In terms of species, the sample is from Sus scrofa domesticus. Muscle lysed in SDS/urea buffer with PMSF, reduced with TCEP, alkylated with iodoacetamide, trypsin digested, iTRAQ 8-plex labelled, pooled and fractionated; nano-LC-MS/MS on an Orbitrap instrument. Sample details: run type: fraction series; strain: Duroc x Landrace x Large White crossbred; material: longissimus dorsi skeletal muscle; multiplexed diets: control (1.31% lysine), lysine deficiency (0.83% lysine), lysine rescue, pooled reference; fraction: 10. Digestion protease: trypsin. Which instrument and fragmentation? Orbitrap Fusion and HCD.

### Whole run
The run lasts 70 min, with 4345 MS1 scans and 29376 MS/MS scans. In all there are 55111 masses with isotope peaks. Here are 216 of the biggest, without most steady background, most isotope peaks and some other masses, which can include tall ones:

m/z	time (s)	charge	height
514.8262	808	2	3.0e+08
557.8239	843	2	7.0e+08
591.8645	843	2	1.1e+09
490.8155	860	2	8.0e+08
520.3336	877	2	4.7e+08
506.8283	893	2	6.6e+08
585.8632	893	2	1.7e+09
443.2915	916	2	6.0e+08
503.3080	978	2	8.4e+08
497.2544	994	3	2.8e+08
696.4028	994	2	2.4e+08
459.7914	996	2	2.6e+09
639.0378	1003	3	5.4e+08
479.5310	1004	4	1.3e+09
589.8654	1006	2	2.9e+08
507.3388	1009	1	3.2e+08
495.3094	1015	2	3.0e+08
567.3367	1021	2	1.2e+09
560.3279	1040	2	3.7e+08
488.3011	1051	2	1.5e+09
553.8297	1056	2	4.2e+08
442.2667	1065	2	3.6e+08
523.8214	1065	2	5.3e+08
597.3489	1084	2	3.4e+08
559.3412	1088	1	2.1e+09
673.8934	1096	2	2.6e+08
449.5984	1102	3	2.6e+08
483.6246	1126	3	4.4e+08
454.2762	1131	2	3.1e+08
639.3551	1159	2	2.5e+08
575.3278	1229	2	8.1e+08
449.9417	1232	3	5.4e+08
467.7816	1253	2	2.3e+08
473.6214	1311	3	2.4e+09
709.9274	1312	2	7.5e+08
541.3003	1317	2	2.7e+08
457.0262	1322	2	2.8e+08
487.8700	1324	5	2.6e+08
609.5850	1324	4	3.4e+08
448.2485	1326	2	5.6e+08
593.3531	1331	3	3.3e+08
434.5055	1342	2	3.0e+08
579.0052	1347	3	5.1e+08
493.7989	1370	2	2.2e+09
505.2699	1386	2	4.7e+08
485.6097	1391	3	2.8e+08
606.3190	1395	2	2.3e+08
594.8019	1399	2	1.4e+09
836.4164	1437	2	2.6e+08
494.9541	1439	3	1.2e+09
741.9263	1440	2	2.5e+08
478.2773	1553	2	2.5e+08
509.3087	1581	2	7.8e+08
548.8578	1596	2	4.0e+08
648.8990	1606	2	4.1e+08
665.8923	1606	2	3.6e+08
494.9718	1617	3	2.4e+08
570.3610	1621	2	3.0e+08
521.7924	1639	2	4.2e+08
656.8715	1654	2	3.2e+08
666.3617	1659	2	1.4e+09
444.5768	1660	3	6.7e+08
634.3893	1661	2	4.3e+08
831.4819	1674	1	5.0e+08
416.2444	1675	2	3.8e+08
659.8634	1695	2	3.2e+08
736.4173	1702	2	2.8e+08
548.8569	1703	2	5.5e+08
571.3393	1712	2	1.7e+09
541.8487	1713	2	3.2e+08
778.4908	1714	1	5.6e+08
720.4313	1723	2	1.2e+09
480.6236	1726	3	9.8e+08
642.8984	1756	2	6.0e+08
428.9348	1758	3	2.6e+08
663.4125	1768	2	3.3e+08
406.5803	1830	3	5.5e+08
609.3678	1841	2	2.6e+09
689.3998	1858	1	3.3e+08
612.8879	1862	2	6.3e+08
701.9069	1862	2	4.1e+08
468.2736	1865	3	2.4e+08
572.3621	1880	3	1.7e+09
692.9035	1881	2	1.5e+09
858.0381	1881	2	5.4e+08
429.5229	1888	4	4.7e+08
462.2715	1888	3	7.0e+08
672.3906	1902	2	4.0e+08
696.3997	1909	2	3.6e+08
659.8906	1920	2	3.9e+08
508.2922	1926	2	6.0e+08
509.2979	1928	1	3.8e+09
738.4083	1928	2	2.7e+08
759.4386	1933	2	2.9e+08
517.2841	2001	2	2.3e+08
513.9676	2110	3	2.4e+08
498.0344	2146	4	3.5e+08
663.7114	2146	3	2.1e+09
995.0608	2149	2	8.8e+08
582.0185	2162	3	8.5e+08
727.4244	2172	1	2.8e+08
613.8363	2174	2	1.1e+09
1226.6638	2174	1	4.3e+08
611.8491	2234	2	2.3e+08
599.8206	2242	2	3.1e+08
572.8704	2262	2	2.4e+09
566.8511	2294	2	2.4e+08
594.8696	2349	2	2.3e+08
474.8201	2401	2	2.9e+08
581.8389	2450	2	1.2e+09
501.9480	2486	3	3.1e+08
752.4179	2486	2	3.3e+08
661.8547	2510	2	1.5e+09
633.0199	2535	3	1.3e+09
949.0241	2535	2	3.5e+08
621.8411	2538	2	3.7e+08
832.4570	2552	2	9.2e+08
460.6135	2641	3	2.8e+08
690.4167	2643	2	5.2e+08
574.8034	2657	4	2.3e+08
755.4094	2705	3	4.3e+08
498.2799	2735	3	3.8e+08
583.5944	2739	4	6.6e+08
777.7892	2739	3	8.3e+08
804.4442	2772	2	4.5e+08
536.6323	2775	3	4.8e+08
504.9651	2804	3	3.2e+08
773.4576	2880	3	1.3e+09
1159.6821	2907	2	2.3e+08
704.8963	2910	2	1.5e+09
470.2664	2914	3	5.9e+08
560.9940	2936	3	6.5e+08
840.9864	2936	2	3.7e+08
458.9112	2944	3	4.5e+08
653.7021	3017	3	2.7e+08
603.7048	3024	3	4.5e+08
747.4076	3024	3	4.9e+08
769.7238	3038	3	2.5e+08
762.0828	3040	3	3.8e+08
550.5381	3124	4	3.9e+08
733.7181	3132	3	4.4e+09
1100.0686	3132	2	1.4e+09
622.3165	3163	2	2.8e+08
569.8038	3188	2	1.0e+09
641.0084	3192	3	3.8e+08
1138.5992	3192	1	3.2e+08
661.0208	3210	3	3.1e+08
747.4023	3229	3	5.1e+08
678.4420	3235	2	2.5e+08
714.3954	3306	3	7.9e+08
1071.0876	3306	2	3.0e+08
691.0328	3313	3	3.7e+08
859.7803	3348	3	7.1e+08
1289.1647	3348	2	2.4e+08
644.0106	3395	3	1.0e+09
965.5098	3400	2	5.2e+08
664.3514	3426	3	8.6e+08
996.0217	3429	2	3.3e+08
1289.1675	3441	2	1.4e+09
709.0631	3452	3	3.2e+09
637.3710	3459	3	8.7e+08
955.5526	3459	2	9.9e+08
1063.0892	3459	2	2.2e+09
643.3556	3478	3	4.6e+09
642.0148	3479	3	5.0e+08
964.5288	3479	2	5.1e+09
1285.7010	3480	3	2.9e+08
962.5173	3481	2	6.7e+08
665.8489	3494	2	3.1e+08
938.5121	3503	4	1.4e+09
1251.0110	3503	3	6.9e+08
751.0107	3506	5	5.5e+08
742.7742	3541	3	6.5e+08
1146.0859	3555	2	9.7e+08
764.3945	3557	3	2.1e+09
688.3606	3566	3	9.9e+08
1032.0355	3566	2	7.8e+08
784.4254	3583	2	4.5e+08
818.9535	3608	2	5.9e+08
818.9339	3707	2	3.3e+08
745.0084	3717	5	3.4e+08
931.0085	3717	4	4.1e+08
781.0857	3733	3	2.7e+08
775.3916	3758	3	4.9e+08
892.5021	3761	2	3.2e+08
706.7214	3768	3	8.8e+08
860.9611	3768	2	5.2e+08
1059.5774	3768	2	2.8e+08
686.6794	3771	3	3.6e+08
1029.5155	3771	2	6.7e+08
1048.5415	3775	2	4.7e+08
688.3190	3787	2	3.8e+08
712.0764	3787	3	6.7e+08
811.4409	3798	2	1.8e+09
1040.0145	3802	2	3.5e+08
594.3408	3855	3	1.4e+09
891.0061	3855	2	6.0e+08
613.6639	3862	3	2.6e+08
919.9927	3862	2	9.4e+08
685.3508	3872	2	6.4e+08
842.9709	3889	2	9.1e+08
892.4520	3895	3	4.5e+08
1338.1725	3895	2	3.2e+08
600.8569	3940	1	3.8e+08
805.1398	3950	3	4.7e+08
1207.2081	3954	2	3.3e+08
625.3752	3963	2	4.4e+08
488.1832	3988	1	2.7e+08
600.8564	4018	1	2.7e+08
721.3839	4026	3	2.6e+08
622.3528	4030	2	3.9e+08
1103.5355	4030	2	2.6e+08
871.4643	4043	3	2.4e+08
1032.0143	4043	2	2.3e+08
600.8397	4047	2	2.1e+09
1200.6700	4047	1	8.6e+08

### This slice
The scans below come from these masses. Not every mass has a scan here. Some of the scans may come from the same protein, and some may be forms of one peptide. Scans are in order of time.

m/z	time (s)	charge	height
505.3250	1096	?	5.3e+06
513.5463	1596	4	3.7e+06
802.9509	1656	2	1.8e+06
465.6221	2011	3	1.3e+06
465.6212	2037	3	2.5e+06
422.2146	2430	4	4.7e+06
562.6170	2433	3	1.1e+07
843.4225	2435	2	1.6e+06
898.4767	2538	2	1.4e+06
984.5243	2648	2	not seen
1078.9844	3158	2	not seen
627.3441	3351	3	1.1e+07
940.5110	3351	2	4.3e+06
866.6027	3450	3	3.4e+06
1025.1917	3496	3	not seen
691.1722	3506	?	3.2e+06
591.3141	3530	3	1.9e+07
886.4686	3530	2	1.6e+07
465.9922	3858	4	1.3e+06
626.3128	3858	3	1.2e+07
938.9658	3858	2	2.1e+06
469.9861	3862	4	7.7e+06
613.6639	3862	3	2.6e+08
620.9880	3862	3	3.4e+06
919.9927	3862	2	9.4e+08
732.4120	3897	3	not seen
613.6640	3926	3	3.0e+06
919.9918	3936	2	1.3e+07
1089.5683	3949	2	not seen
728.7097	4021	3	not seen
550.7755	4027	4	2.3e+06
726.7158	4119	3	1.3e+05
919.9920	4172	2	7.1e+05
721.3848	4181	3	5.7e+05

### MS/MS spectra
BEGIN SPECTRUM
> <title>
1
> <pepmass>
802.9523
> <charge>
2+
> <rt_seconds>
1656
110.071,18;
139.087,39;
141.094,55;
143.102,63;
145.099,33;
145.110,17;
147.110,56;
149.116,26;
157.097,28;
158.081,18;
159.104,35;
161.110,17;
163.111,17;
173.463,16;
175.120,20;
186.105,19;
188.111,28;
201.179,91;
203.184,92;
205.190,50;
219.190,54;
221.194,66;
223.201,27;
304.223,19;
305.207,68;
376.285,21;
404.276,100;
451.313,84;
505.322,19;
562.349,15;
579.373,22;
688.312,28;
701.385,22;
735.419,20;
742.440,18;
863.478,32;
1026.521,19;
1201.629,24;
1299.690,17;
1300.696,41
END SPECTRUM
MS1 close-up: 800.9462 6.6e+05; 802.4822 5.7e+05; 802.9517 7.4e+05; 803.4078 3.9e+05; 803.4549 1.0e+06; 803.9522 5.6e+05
Ion assignments: y1+ = 451.31; y2+ = 579.37; y3+ = 742.44; y7+ = 1201.63; b1+ = 404.28; b2+ = 505.32; b4+ = 735.42; b5+ = 863.48; b6+ = 1026.52; y2-NH3+ = 562.35; a1+ = 376.29
Best hit: [iTRAQ8plex]-VTTEQYQK[iTRAQ8plex], 99%

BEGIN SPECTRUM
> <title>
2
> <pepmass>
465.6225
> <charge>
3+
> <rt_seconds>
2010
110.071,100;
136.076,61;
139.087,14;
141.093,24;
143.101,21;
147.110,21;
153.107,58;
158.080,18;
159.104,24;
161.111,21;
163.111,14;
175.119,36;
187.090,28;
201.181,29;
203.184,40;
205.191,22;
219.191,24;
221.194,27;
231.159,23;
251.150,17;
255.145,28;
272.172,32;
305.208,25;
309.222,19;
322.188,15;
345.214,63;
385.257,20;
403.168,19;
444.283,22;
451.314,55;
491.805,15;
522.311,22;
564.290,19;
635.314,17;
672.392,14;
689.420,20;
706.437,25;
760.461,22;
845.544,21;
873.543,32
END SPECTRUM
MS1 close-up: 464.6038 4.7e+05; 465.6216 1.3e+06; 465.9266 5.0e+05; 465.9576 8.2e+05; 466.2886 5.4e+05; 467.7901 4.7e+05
Ion assignments: y1+ = 175.12; y2+ = 272.17; y3+ = 385.26; y4+ = 522.31; y6+ = 706.44; b1++ = 231.16; b3+ = 689.42; b3++ = 345.21; b4+ = 760.46; b5+ = 873.54; y2-NH3+ = 255.15; b3-NH3+ = 672.39; a5+ = 845.54; int. ALH = 322.19; immonium H = 110.07
Best hit: [iTRAQ8plex]-RIDALHLPR, 99%

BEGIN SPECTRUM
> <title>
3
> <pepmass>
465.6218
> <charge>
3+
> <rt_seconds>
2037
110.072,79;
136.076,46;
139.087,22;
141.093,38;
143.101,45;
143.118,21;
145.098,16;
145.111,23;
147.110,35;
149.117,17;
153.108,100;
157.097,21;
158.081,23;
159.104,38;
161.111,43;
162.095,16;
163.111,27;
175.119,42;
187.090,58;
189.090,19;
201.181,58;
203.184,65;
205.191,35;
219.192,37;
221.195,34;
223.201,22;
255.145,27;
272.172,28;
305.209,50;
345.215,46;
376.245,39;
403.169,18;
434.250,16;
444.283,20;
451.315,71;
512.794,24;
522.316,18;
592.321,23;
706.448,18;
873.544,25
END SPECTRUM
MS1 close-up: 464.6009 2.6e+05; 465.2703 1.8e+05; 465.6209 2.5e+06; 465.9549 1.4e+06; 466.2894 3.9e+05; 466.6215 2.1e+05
Same precursor as scan 2 and at about the same time. Shared peaks include scan 2's b3++, b5+, y1+, y2+, y4+ and y6+.
Ion assignments: y1+ = 175.12; y2+ = 272.17; y4+ = 522.32; y6+ = 706.45; b3++ = 345.22; b5+ = 873.54; y2-NH3+ = 255.15; immonium H = 110.07
Best hit: [iTRAQ8plex]-RIDALHLPR, 98%

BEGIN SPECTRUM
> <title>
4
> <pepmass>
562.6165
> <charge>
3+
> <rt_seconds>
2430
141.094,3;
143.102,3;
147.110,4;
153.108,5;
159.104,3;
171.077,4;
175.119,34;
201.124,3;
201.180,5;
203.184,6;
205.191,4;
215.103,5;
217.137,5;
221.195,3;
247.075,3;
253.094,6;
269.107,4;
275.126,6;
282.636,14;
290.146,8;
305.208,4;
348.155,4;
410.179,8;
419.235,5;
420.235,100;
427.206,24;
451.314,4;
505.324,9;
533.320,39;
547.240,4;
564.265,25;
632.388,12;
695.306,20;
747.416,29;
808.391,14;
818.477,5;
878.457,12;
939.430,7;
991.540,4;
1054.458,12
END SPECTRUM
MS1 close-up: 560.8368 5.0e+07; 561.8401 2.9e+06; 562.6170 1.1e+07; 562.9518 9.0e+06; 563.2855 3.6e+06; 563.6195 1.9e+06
Ion assignments: y1+ = 175.12; y2+ = 290.15; y3+ = 427.21; y4+ = 564.27; y4++ = 282.64; y5+ = 695.31; y5++ = 348.16; y6+ = 808.39; y7+ = 939.43; y8+ = 1054.46; b2+ = 533.32; b3+ = 632.39; b4+ = 747.42; b5+ = 878.46; b6+ = 991.54; y3-NH3+ = 410.18; y4-NH3+ = 547.24; a2+ = 505.32; int. VN[Deamidated] = 215.10; int. N[Deamidated]M = 247.08; int. HD = 253.09; int. MH = 269.11; int. HH = 275.13
Best hit: [iTRAQ8plex]-DIVN[Deamidated]MLMHHDR, 99%

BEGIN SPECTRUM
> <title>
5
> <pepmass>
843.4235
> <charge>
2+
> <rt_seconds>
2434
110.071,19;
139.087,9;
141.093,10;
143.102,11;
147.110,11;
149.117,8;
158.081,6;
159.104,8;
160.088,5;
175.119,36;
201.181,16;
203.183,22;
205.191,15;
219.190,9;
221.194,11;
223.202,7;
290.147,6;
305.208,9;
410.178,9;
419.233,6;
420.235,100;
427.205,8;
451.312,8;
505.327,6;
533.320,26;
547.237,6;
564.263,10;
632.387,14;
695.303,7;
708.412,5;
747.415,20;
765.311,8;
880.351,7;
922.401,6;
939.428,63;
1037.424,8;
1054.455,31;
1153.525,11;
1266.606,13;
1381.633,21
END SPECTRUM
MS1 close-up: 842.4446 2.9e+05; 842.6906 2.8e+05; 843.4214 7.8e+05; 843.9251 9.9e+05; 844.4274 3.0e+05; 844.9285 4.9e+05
The same neutral mass as scan 4, at another charge and at about the same time. Shared peaks include scan 4's b4+, y1+, y2+, y3+, y4+, y5+, y7+ and y8+.
Ion assignments: y1+ = 175.12; y2+ = 290.15; y3+ = 427.21; y4+ = 564.26; y5+ = 695.30; y7+ = 939.43; y8+ = 1054.46; y9+ = 1153.53; y10+ = 1266.61; b1+ = 420.24; b2+ = 533.32; b3+ = 632.39; b4+ = 747.42; y3-NH3+ = 410.18; y4-NH3+ = 547.24; y7-NH3+ = 922.40; y8-NH3+ = 1037.42; a2+ = 505.33; immonium H = 110.07
Best hit: [iTRAQ8plex]-DIVN[Deamidated]MLMHHDR, 99%

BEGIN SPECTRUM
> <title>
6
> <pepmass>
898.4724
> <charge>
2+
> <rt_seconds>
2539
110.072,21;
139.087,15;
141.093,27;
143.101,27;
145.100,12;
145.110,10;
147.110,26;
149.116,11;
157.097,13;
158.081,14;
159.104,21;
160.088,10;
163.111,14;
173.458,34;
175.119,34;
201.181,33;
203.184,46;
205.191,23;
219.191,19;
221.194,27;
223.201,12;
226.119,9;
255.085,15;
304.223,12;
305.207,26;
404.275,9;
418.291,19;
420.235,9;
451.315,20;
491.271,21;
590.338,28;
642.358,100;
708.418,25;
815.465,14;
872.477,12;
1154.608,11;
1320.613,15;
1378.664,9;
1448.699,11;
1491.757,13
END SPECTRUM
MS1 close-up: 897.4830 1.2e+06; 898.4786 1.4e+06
Ion assignments: y1+ = 175.12; y6+ = 642.36; y13+ = 1378.66; b1+ = 418.29; b3+ = 590.34; b8+ = 1154.61; immonium H = 110.07
Best hit: [iTRAQ8plex]-IGDVVNHDPVVGDR, 35%; alternatively none of these, 65%

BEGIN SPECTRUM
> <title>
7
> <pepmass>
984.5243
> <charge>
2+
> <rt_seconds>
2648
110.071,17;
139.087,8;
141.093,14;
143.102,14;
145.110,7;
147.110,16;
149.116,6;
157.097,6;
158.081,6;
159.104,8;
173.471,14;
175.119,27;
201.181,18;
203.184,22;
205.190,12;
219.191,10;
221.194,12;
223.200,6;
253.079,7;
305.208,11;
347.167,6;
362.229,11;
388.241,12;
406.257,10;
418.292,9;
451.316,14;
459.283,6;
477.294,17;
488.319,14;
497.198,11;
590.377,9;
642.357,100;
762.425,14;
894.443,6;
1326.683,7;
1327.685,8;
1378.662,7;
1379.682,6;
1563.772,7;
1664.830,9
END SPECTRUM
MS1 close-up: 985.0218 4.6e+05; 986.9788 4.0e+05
Ion assignments: y1+ = 175.12; y3+ = 347.17; y6+ = 642.36; y8+ = 894.44; y13+ = 1378.66; b1+ = 406.26; b2+ = 477.29; b3+ = 590.38; b5+ = 762.43; b10+ = 1326.68; b2-H2O+ = 459.28; int. VG = 157.10; immonium H = 110.07; intact tag = 305.21; b10+ 13C = 1327.69
Best hit: [iTRAQ8plex]-TAIGDVVNHDPVVGDR, 99%

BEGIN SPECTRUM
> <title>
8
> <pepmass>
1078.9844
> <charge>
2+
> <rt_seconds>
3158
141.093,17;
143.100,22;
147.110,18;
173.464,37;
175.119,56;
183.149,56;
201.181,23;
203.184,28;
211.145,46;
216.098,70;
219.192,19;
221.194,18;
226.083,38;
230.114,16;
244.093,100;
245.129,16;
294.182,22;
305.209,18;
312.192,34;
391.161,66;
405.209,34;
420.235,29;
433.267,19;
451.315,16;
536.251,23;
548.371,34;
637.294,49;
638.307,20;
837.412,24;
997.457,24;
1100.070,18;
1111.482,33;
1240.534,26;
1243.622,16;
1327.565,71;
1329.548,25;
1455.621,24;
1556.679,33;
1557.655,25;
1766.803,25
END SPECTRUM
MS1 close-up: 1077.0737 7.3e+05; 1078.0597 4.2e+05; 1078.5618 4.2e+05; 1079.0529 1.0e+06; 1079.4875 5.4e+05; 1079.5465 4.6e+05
Ion assignments: -
Best hit: none found

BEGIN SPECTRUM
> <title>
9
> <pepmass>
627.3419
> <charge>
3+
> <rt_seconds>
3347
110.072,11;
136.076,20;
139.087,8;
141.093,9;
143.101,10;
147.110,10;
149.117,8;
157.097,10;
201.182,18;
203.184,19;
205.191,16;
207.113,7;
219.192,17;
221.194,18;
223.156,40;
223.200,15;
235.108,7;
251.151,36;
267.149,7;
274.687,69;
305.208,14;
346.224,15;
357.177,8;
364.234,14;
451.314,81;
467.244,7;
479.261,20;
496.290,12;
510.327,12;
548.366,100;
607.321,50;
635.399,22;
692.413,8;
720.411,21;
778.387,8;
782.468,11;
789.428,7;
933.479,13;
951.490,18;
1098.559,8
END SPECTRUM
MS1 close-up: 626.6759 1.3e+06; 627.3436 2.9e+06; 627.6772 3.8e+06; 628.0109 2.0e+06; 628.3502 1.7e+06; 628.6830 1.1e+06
Ion assignments: y1+ = 451.31; y2+ = 548.37; y2++ = 274.69; y3+ = 635.40; y4+ = 782.47; b2+ = 251.15; b3+ = 364.23; b4+ = 479.26; b5+ = 607.32; b6+ = 720.41; b9+ = 951.49; b10+ = 1098.56; b3-H2O+ = 346.22; b7-H2O+ = 789.43; b9-H2O+ = 933.48; b9-H2O++ = 467.24; a2+ = 223.16; a6+ = 692.41; int. FS-CO = 207.11; int. FS = 235.11; int. IDQ = 357.18; immonium H = 110.07
Best hit: HIIDQLSSGFFSPK[iTRAQ8plex], 99%

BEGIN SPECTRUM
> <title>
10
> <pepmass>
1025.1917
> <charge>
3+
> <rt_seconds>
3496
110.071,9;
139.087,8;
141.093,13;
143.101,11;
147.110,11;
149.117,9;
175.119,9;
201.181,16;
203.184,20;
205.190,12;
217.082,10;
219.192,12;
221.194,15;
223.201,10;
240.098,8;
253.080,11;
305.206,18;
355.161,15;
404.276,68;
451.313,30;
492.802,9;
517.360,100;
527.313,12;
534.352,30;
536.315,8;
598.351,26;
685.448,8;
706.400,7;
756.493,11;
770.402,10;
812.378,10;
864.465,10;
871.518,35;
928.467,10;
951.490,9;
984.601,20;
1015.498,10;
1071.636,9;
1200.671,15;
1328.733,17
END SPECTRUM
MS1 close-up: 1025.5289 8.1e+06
Ion assignments: y1+ = 451.31; y2+ = 598.35; y4+ = 770.40; y6+ = 928.47; y7+ = 1015.50; b1+ = 404.28; b2+ = 517.36; b4+ = 685.45; b5+ = 756.49; b6+ = 871.52; b7+ = 984.60; b8+ = 1071.64; b9+ = 1200.67; b10+ = 1328.73; y2-CH4SO+ = 534.35; y4-CH4SO+ = 706.40; y6-CH4SO+ = 864.47; int. SE = 217.08; int. PAAD = 355.16
Best hit: [iTRAQ8plex]-VIPAADLSEQISTAGTEASGTGN[Deamidated]M[Oxidation]K[iTRAQ8plex], 98%

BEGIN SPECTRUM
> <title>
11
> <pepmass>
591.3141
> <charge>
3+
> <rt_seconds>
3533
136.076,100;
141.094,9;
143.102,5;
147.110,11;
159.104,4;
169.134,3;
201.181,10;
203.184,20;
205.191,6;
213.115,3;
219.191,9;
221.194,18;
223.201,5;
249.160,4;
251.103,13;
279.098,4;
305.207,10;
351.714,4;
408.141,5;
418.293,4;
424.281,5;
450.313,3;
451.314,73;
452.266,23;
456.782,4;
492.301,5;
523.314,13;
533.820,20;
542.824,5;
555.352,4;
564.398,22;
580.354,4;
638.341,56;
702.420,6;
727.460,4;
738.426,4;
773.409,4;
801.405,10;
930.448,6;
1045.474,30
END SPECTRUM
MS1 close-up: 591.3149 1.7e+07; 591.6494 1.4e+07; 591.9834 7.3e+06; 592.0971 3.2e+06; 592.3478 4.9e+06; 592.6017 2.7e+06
Ion assignments: y1+ = 451.31; y2+ = 564.40; y3+ = 727.46; b2+ = 523.31; b3+ = 638.34; b4+ = 801.41; b5+ = 930.45; b6+ = 1045.47; a1+ = 424.28; a4+ = 773.41; int. DY-CO = 251.10; int. DY = 279.10; immonium Y = 136.08
Best hit: [iTRAQ8plex]-FADYEDYIK[iTRAQ8plex], 99%

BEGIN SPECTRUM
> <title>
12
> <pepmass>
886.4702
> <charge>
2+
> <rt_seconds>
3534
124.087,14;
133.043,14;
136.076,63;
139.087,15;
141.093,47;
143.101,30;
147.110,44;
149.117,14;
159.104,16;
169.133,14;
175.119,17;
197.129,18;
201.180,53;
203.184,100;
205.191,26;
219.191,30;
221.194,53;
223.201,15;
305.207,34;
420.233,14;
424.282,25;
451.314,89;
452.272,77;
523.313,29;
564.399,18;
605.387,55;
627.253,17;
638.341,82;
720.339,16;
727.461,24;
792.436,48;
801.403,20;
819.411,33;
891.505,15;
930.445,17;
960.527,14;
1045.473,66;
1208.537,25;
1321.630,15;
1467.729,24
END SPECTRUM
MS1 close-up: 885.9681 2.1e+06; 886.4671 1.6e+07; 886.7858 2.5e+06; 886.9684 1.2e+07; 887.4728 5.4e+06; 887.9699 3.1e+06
The same neutral mass as scan 11, at another charge and at about the same time. Shared peaks include scan 11's b2+, b3+, b4+, b5+, b6+, y1+, y2+ and y3+.
Ion assignments: y1+ = 451.31; y2+ = 564.40; y3+ = 727.46; b1+ = 452.27; b2+ = 523.31; b3+ = 638.34; b4+ = 801.40; b5+ = 930.45; b6+ = 1045.47; b7+ = 1208.54; b8+ = 1321.63; a1+ = 424.28; immonium Y = 136.08
Best hit: [iTRAQ8plex]-FADYEDYIK[iTRAQ8plex], 99%

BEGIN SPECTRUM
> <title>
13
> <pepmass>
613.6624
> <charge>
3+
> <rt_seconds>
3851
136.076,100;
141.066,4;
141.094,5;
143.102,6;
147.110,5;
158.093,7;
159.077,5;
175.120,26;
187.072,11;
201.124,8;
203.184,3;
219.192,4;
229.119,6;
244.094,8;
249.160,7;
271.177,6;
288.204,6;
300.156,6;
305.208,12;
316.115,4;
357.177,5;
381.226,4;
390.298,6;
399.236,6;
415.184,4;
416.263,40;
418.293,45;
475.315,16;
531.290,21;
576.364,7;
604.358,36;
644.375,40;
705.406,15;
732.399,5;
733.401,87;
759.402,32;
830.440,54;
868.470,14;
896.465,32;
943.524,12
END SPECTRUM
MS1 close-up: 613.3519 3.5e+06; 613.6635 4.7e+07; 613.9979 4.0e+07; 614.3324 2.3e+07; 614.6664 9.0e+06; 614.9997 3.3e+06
Ion assignments: y1+ = 175.12; y2+ = 288.20; y3+ = 416.26; y4+ = 531.29; y5+ = 644.38; y6+ = 759.40; y7+ = 830.44; y8+ = 943.52; b1+ = 418.29; b2+ = 475.32; b3+ = 604.36; b4+ = 733.40; b5+ = 896.47; y1-NH3+ = 158.09; y2-NH3+ = 271.18; y3-NH3+ = 399.24; a3+ = 576.36; a4+ = 705.41; a5+ = 868.47; int. GE-CO = 159.08; int. GE = 187.07; int. DL-CO = 201.12; int. DL = 229.12; int. DQ = 244.09; int. IAD = 300.16; int. GEE = 316.12; int. LDQ = 357.18; int. ADLD = 415.18; immonium Y = 136.08
Best hit: [iTRAQ8plex]-IGEEYIADLDQLR, 99%

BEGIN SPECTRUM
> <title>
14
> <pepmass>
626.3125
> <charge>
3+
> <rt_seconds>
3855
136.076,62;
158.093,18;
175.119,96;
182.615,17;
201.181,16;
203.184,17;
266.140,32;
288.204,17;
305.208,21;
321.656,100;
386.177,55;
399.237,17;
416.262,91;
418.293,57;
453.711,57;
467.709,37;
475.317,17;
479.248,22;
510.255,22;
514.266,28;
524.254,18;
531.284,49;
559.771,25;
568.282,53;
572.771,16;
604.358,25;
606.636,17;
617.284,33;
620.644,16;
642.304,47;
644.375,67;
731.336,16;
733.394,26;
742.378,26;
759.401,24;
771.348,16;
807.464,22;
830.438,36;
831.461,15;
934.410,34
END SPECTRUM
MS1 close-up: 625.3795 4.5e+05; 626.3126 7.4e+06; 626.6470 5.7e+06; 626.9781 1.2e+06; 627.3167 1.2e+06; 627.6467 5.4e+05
Compared with scan 13, the neutral mass is about 37.95 Da heavier. Recurring here: scan 13's b2+, y1+, y2+, y3+, y4+, y5+, y6+ and y7+. Shifted by that mass: scan 13's b3+ to 642.30, b4+ to 771.35, b5+ to 934.41.
Ion assignments: y1+ = 175.12; y2+ = 288.20; y3+ = 416.26; y4+ = 531.28; y5+ = 644.38; y6+ = 759.40; y7+ = 830.44; b1+ = 418.29; b2+ = 475.32; b3+ = 642.30; b4+ = 771.35; b5+ = 934.41; y1-NH3+ = 158.09; y3-NH3+ = 399.24; y4-NH3+ = 514.27; y6-NH3+ = 742.38; precursor-NH3+++ = 620.64; immonium Y = 136.08
Best hit: [iTRAQ8plex]-IGEEYIADLDQLR with a calcium ion in place of two protons (+37.947 Da); the site is not settled, 90%

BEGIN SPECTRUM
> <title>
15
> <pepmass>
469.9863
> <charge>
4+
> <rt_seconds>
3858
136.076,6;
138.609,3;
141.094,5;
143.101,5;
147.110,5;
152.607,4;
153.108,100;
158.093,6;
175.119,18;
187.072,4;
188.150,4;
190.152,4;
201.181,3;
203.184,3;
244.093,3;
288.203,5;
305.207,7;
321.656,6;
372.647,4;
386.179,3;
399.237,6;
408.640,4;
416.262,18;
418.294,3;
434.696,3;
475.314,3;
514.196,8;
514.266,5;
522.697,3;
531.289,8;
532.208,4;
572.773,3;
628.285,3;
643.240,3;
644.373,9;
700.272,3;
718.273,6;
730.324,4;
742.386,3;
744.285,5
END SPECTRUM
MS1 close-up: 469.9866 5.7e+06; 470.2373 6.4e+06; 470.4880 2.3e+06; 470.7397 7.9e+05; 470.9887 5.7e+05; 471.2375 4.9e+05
Same neutral mass as scan 14, at another charge and at about the same time. A modification may sit on another residue here, which would move the fragments between the two sites. Recurring here: that scan's b1+, b2+, y1+, y2+, y3+, y4+ and y5+.
Ion assignments: y1+ = 175.12; y2+ = 288.20; y3+ = 416.26; y4+ = 531.29; y5+ = 644.37; y7++ = 434.70; y9++ = 572.77; y12++ = 730.32; b1+ = 418.29; b2+ = 475.31; y1-NH3+ = 158.09; y3-NH3+ = 399.24; y4-NH3+ = 514.27; y10-H2O++ = 628.29; immonium Y = 136.08
Best hit: [iTRAQ8plex]-IGEEYIADLDQLR, carrying a calcium ion in place of two protons (+37.947 Da) at an undetermined site, 90%

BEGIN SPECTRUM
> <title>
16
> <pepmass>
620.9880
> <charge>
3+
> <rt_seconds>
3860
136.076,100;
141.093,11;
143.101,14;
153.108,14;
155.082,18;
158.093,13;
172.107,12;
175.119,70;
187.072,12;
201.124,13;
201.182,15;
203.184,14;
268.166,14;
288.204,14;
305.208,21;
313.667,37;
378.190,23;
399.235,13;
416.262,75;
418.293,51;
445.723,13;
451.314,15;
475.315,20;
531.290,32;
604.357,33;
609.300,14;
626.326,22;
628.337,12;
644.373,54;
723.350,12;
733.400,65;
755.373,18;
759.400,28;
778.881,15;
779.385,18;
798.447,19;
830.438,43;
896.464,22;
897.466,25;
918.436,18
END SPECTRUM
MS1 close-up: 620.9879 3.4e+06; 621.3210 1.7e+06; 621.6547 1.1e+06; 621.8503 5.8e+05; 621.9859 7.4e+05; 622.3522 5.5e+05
Ion assignments: -
Best hit: unassigned

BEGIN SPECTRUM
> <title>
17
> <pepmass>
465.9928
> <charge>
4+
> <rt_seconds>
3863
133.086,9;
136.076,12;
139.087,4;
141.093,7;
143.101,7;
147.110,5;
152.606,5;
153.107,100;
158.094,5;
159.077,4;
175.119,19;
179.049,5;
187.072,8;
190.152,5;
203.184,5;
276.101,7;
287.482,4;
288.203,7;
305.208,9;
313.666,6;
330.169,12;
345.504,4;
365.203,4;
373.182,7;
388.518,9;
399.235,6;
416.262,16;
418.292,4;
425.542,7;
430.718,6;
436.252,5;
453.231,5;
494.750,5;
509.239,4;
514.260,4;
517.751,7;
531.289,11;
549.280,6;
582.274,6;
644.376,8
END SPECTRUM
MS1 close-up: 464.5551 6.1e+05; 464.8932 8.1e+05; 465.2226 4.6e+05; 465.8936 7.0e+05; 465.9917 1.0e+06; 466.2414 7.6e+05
Against scan 13, this peptide measures about 21.98 Da heavier. Shared peaks include that scan's b1+, y1+, y2+, y3+, y4+ and y5+.
Ion assignments: y1+ = 175.12; y2+ = 288.20; y3+ = 416.26; y4+ = 531.29; y5+ = 644.38; b1+ = 418.29; y1-NH3+ = 158.09; y3-NH3+ = 399.24; y4-NH3+ = 514.26; immonium Y = 136.08
Best hit: [iTRAQ8plex]-IGEEYIADLDQLR + a sodium ion in place of a proton (+21.982 Da) (site open), 90%

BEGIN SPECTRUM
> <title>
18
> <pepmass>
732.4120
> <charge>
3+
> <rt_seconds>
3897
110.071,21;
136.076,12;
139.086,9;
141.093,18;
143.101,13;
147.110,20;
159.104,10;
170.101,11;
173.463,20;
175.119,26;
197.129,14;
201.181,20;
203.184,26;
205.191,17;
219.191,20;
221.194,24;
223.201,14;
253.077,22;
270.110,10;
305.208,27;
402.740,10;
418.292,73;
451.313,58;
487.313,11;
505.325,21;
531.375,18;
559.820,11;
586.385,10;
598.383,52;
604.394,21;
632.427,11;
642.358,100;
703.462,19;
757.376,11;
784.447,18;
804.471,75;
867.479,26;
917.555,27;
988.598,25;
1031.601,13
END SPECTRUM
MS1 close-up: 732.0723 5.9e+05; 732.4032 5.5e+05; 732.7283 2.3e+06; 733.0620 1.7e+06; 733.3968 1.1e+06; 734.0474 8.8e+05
Ion assignments: y1+ = 175.12; y6+ = 642.36; y7+ = 757.38; b1+ = 418.29; b2+ = 531.38; b3+ = 632.43; b4+ = 703.46; b7+ = 988.60; immonium H = 110.07
Best hit: [iTRAQ8plex]-LITAIGDVVNHDPVVGDR picked at isotope +1, 85%; alternatively none of these, 15%

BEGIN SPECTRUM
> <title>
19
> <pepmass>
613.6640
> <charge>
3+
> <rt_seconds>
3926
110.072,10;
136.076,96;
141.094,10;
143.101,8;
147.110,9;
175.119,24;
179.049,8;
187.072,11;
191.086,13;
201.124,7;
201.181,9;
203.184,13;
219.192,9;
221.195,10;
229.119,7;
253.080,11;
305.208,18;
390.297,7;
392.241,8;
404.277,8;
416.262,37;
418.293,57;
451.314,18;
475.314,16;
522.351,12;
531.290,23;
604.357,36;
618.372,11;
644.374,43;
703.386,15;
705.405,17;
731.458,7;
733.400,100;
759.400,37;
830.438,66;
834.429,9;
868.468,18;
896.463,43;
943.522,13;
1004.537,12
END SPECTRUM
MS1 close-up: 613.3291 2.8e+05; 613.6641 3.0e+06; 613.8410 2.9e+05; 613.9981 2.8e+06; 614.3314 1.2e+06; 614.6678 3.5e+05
Same precursor as scan 13. The peaks in common include that scan's b5+, y1+, y3+, y4+, y5+, y6+, y7+ and y8+.
Ion assignments: y1+ = 175.12; y3+ = 416.26; y4+ = 531.29; y5+ = 644.37; y6+ = 759.40; y7+ = 830.44; y8+ = 943.52; b1+ = 418.29; b2+ = 475.31; b3+ = 604.36; b4+ = 733.40; b5+ = 896.46; a4+ = 705.41; a5+ = 868.47; int. GE = 187.07; int. DL-CO = 201.12; int. DL = 229.12; immonium Y = 136.08
Best hit: [iTRAQ8plex]-IGEEYIADLDQLR, 99%

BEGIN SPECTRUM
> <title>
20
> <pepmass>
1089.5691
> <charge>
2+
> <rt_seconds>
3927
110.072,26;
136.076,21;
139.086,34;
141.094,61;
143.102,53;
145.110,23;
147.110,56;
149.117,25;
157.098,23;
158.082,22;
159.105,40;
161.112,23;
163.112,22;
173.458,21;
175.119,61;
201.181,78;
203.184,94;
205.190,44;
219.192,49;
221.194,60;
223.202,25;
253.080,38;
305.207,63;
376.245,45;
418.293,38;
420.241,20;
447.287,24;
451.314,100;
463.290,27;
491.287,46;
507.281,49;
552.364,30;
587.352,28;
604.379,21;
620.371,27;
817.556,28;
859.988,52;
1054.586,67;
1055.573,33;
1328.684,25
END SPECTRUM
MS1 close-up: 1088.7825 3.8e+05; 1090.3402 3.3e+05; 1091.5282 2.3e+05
Ion assignments: y1+ = 175.12; y5+ = 587.35; y10+ = 1054.59; y12+ = 1328.68; b1+ = 491.29; b2+ = 604.38; a1+ = 463.29
Best hit: [iTRAQ8plex]-WLVM[Oxidation]C[Carbamidomethyl]NPGLAEVIAER, 90%

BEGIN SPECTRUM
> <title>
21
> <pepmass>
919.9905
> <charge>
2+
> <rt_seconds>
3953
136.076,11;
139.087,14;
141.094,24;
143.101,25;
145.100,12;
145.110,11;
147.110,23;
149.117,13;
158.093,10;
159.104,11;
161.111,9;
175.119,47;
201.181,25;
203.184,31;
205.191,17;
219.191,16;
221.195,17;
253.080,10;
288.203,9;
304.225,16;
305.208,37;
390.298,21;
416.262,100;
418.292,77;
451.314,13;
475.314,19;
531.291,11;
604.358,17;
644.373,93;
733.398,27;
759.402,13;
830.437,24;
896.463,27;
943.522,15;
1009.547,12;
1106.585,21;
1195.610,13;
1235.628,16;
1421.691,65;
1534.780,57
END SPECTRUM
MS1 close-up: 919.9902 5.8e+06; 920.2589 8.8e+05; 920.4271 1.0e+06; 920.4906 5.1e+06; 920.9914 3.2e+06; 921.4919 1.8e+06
The same neutral mass as scan 13, at another charge, but 2 min later. The peaks in common include that scan's y1+, y2+, y3+, y4+, y5+, y6+, y7+ and y8+.
Ion assignments: y1+ = 175.12; y2+ = 288.20; y3+ = 416.26; y4+ = 531.29; y5+ = 644.37; y6+ = 759.40; y7+ = 830.44; y8+ = 943.52; y9+ = 1106.59; y10+ = 1235.63; y12+ = 1421.69; b1+ = 418.29; b2+ = 475.31; b3+ = 604.36; b4+ = 733.40; b5+ = 896.46; b6+ = 1009.55; b8+ = 1195.61; y1-NH3+ = 158.09; a1+ = 390.30; immonium Y = 136.08
Best hit: [iTRAQ8plex]-IGEEYIADLDQLR, 99%

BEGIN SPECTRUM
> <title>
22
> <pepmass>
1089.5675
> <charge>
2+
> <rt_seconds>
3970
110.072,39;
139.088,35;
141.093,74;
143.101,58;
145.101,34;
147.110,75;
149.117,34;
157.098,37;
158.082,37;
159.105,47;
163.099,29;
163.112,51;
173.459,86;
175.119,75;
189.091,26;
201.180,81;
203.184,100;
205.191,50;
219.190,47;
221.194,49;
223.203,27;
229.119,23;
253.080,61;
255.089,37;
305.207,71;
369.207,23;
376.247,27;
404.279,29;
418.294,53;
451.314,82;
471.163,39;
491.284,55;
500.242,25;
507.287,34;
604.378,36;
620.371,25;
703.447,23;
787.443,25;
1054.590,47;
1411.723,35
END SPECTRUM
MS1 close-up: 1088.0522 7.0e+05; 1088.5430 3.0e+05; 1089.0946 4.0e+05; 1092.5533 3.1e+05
Same precursor as scan 20. Shared peaks include scan 20's b2+, y1+ and y10+.
Ion assignments: y1+ = 175.12; y10+ = 1054.59; b2+ = 604.38; b3+ = 703.45
Best hit: [iTRAQ8plex]-WLVM[Oxidation]C[Carbamidomethyl]NPGLAEVIAER, 90%

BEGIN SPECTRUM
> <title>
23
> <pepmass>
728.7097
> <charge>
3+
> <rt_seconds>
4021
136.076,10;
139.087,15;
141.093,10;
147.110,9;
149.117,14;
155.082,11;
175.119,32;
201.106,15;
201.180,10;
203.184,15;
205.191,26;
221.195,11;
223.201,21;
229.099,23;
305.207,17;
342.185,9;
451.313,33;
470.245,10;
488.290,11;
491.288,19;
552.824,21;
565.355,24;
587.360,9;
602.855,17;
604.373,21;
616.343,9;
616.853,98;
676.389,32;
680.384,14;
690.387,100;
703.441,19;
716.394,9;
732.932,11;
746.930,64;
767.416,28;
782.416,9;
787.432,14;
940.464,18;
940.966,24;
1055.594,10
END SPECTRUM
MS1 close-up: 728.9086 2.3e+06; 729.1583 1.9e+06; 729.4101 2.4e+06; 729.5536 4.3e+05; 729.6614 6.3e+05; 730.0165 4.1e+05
Ion assignments: -
Best hit: unknown

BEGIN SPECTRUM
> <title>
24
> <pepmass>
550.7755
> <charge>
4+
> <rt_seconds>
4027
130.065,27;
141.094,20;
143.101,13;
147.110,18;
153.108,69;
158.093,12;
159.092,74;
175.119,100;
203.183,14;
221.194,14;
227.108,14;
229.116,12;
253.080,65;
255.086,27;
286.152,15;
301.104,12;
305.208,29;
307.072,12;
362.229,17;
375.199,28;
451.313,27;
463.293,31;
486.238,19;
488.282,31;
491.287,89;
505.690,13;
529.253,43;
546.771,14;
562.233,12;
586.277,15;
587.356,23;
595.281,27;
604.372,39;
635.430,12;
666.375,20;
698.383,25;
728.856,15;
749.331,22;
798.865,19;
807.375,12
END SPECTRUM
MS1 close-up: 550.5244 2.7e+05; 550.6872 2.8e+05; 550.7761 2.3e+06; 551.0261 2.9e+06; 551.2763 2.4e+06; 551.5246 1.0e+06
Against scan 20, this peptide measures about 21.95 Da heavier. The peaks in common include scan 20's b1+, b2+, y1+ and y5+.
Ion assignments: y1+ = 175.12; y3+ = 375.20; y4+ = 488.28; y5+ = 587.36; y10++ = 546.77; y13++ = 749.33; y14++ = 798.87; b1+ = 491.29; b2+ = 604.37; y1-NH3+ = 158.09; y2-H2O+ = 286.15; y7-H2O+ = 807.38; y11-NH3++ = 595.28; a1+ = 463.29; immonium W = 159.09
Best hit: [iTRAQ8plex]-WLVMC[Carbamidomethyl]NPGLAEVIAER with a calcium ion in place of two protons (+37.947 Da); the site is not settled, 90%

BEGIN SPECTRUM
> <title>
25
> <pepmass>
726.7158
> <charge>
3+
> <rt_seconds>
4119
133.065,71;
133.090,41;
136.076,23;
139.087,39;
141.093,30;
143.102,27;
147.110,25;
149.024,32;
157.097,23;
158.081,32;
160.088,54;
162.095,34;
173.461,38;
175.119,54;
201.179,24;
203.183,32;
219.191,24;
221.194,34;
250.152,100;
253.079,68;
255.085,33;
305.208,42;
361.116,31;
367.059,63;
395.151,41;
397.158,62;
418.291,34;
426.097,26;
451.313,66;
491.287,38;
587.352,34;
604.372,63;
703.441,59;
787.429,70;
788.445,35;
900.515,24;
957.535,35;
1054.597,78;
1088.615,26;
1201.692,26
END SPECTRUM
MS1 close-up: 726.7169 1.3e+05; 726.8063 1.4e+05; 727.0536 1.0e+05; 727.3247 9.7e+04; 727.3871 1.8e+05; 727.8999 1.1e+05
The same neutral mass as scan 20, in a different charge state, but 3 min later. Shared peaks include that scan's b1+, b2+, y1+, y5+ and y10+.
Ion assignments: y1+ = 175.12; y5+ = 587.35; y7+ = 787.43; y8+ = 900.52; y9+ = 957.54; y10+ = 1054.60; b1+ = 491.29; b2+ = 604.37; b3+ = 703.44
Best hit: [iTRAQ8plex]-WLVM[Oxidation]C[Carbamidomethyl]NPGLAEVIAER, 99%

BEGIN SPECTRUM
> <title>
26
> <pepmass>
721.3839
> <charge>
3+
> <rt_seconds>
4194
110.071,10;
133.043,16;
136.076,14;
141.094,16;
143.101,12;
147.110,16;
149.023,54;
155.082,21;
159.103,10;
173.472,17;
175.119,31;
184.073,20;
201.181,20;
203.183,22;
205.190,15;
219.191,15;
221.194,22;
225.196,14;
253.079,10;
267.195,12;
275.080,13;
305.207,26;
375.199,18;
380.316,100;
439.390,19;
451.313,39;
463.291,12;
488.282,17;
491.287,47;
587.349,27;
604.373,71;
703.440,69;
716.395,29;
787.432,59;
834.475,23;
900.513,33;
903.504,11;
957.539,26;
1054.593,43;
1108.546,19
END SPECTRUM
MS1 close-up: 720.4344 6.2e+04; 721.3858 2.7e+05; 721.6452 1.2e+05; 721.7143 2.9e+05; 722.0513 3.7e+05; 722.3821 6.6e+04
Compared with scan 22, this peptide measures about 15.99 Da lighter. Recurring here: that scan's b2+, b3+, y1+ and y10+.
Ion assignments: y1+ = 175.12; y3+ = 375.20; y4+ = 488.28; y5+ = 587.35; y6+ = 716.40; y7+ = 787.43; y8+ = 900.51; y9+ = 957.54; y10+ = 1054.59; b1+ = 491.29; b2+ = 604.37; b3+ = 703.44; b4+ = 834.48; b6+ = 1108.55; a1+ = 463.29; int. PG = 155.08; int. C[Carbamidomethyl]N = 275.08; immonium C(cam) = 133.04
Best hit: [iTRAQ8plex]-WLVMC[Carbamidomethyl]NPGLAEVIAER, 99%

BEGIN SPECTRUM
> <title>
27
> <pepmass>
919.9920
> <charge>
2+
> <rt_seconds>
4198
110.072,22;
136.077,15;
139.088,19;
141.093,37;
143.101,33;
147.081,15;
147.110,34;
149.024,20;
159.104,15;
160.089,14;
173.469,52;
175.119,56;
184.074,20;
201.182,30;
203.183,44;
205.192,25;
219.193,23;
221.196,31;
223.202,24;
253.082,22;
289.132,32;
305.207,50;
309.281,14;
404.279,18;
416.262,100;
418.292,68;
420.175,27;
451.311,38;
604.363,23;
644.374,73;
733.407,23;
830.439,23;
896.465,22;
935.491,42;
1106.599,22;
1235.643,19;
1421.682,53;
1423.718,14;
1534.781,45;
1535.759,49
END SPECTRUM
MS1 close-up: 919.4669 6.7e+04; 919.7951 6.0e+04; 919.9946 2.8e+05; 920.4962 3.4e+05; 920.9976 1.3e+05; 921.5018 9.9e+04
The same neutral mass as scan 19, at another charge, but 5 min later. The peaks in common include scan 19's b1+, b3+, b4+, b5+, y1+, y3+, y5+ and y7+.
Ion assignments: y1+ = 175.12; y3+ = 416.26; y5+ = 644.37; y7+ = 830.44; y9+ = 1106.60; y10+ = 1235.64; y12+ = 1421.68; b1+ = 418.29; b3+ = 604.36; b4+ = 733.41; b5+ = 896.47; b10+ = 1423.72; b11-NH3+ = 1534.78; immonium Y = 136.08
Best hit: [iTRAQ8plex]-IGEEYIADLDQLR, 99%

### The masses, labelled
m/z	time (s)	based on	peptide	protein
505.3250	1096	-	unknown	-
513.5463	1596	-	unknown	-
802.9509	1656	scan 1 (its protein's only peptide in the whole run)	[iTRAQ8plex]-VTTEQYQK[iTRAQ8plex]	CHCHD3 (rests on one peptide)
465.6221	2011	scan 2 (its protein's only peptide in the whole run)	[iTRAQ8plex]-RIDALHLPR	Serpin domain-containing protein (A0A287BH21) (rests on one peptide)
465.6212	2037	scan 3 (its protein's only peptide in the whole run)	[iTRAQ8plex]-RIDALHLPR	Serpin domain-containing protein (A0A287BH21) (rests on one peptide)
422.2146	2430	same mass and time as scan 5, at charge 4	[iTRAQ8plex]-DIVN[Deamidated]MLMHHDR	Alpha-1,4 glucan phosphorylase (A0A8D2C2H4)
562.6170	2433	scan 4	[iTRAQ8plex]-DIVN[Deamidated]MLMHHDR	Alpha-1,4 glucan phosphorylase (A0A8D2C2H4)
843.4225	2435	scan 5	[iTRAQ8plex]-DIVN[Deamidated]MLMHHDR	Alpha-1,4 glucan phosphorylase (A0A8D2C2H4)
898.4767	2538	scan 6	[iTRAQ8plex]-IGDVVNHDPVVGDR (only a guess)	Alpha-1,4 glucan phosphorylase (A0A8D2C2H4), if the peptide is right
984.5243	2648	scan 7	[iTRAQ8plex]-TAIGDVVNHDPVVGDR	Alpha-1,4 glucan phosphorylase (A0A8D2C2H4)
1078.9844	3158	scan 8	unknown	-
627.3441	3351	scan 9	HIIDQLSSGFFSPK[iTRAQ8plex]	Alpha-1,4 glucan phosphorylase (A0A8D2C2H4)
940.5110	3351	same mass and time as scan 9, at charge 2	HIIDQLSSGFFSPK[iTRAQ8plex]	Alpha-1,4 glucan phosphorylase (A0A8D2C2H4)
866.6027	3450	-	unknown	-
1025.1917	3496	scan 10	[iTRAQ8plex]-VIPAADLSEQISTAGTEASGTGN[Deamidated]M[Oxidation]K[iTRAQ8plex]	Alpha-1,4 glucan phosphorylase (A0A8D2C2H4)
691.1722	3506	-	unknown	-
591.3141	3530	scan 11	[iTRAQ8plex]-FADYEDYIK[iTRAQ8plex]	Alpha-1,4 glucan phosphorylase (A0A8D2C2H4)
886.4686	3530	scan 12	[iTRAQ8plex]-FADYEDYIK[iTRAQ8plex]	Alpha-1,4 glucan phosphorylase (A0A8D2C2H4)
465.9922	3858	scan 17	[iTRAQ8plex]-IGEEYIADLDQLR, carrying a sodium ion in place of a proton (+21.982 Da) at an undetermined site	Alpha-1,4 glucan phosphorylase (A0A8D2C2H4)
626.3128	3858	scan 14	[iTRAQ8plex]-IGEEYIADLDQLR with a calcium ion in place of two protons (+37.947 Da); the site is not settled	Alpha-1,4 glucan phosphorylase (A0A8D2C2H4)
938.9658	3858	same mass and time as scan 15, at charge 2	[iTRAQ8plex]-IGEEYIADLDQLR and a calcium ion in place of two protons (+37.947 Da), position not fixed by the fragments	Alpha-1,4 glucan phosphorylase (A0A8D2C2H4)
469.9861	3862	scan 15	[iTRAQ8plex]-IGEEYIADLDQLR and a calcium ion in place of two protons (+37.947 Da), position not fixed by the fragments	Alpha-1,4 glucan phosphorylase (A0A8D2C2H4)
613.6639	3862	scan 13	[iTRAQ8plex]-IGEEYIADLDQLR	Alpha-1,4 glucan phosphorylase (A0A8D2C2H4)
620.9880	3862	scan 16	unknown	-
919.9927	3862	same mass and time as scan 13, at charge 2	[iTRAQ8plex]-IGEEYIADLDQLR	Alpha-1,4 glucan phosphorylase (A0A8D2C2H4)
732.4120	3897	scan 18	[iTRAQ8plex]-LITAIGDVVNHDPVVGDR picked at isotope +1	Alpha-1,4 glucan phosphorylase (A0A8D2C2H4)
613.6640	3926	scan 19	[iTRAQ8plex]-IGEEYIADLDQLR	Alpha-1,4 glucan phosphorylase (A0A8D2C2H4)
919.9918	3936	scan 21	[iTRAQ8plex]-IGEEYIADLDQLR	Alpha-1,4 glucan phosphorylase (A0A8D2C2H4)
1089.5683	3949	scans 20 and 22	[iTRAQ8plex]-WLVM[Oxidation]C[Carbamidomethyl]NPGLAEVIAER	Alpha-1,4 glucan phosphorylase (A0A8D2C2H4)
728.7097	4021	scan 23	unknown	-
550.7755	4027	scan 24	[iTRAQ8plex]-WLVMC[Carbamidomethyl]NPGLAEVIAER and a calcium ion in place of two protons (+37.947 Da), position not fixed by the fragments	Alpha-1,4 glucan phosphorylase (A0A8D2C2H4)
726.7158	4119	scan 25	[iTRAQ8plex]-WLVM[Oxidation]C[Carbamidomethyl]NPGLAEVIAER	Alpha-1,4 glucan phosphorylase (A0A8D2C2H4)
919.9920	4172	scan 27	[iTRAQ8plex]-IGEEYIADLDQLR	Alpha-1,4 glucan phosphorylase (A0A8D2C2H4)
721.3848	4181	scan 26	[iTRAQ8plex]-WLVMC[Carbamidomethyl]NPGLAEVIAER	Alpha-1,4 glucan phosphorylase (A0A8D2C2H4)

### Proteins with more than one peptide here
- Scans 4, 5, 7, 9, 10, 11, 12, 13, 14, 15, 17, 18, 19, 20, 21, 22, 24, 25, 26 and 27: 8 peptides of Alpha-1,4 glucan phosphorylase (A0A8D2C2H4). These scans cover residues 1019-1047, 1150-1167, 1184-1208, 1268-1281, 1288-1298 and 1302-1310 of its 1369 residues. Scan 6 may belong here too.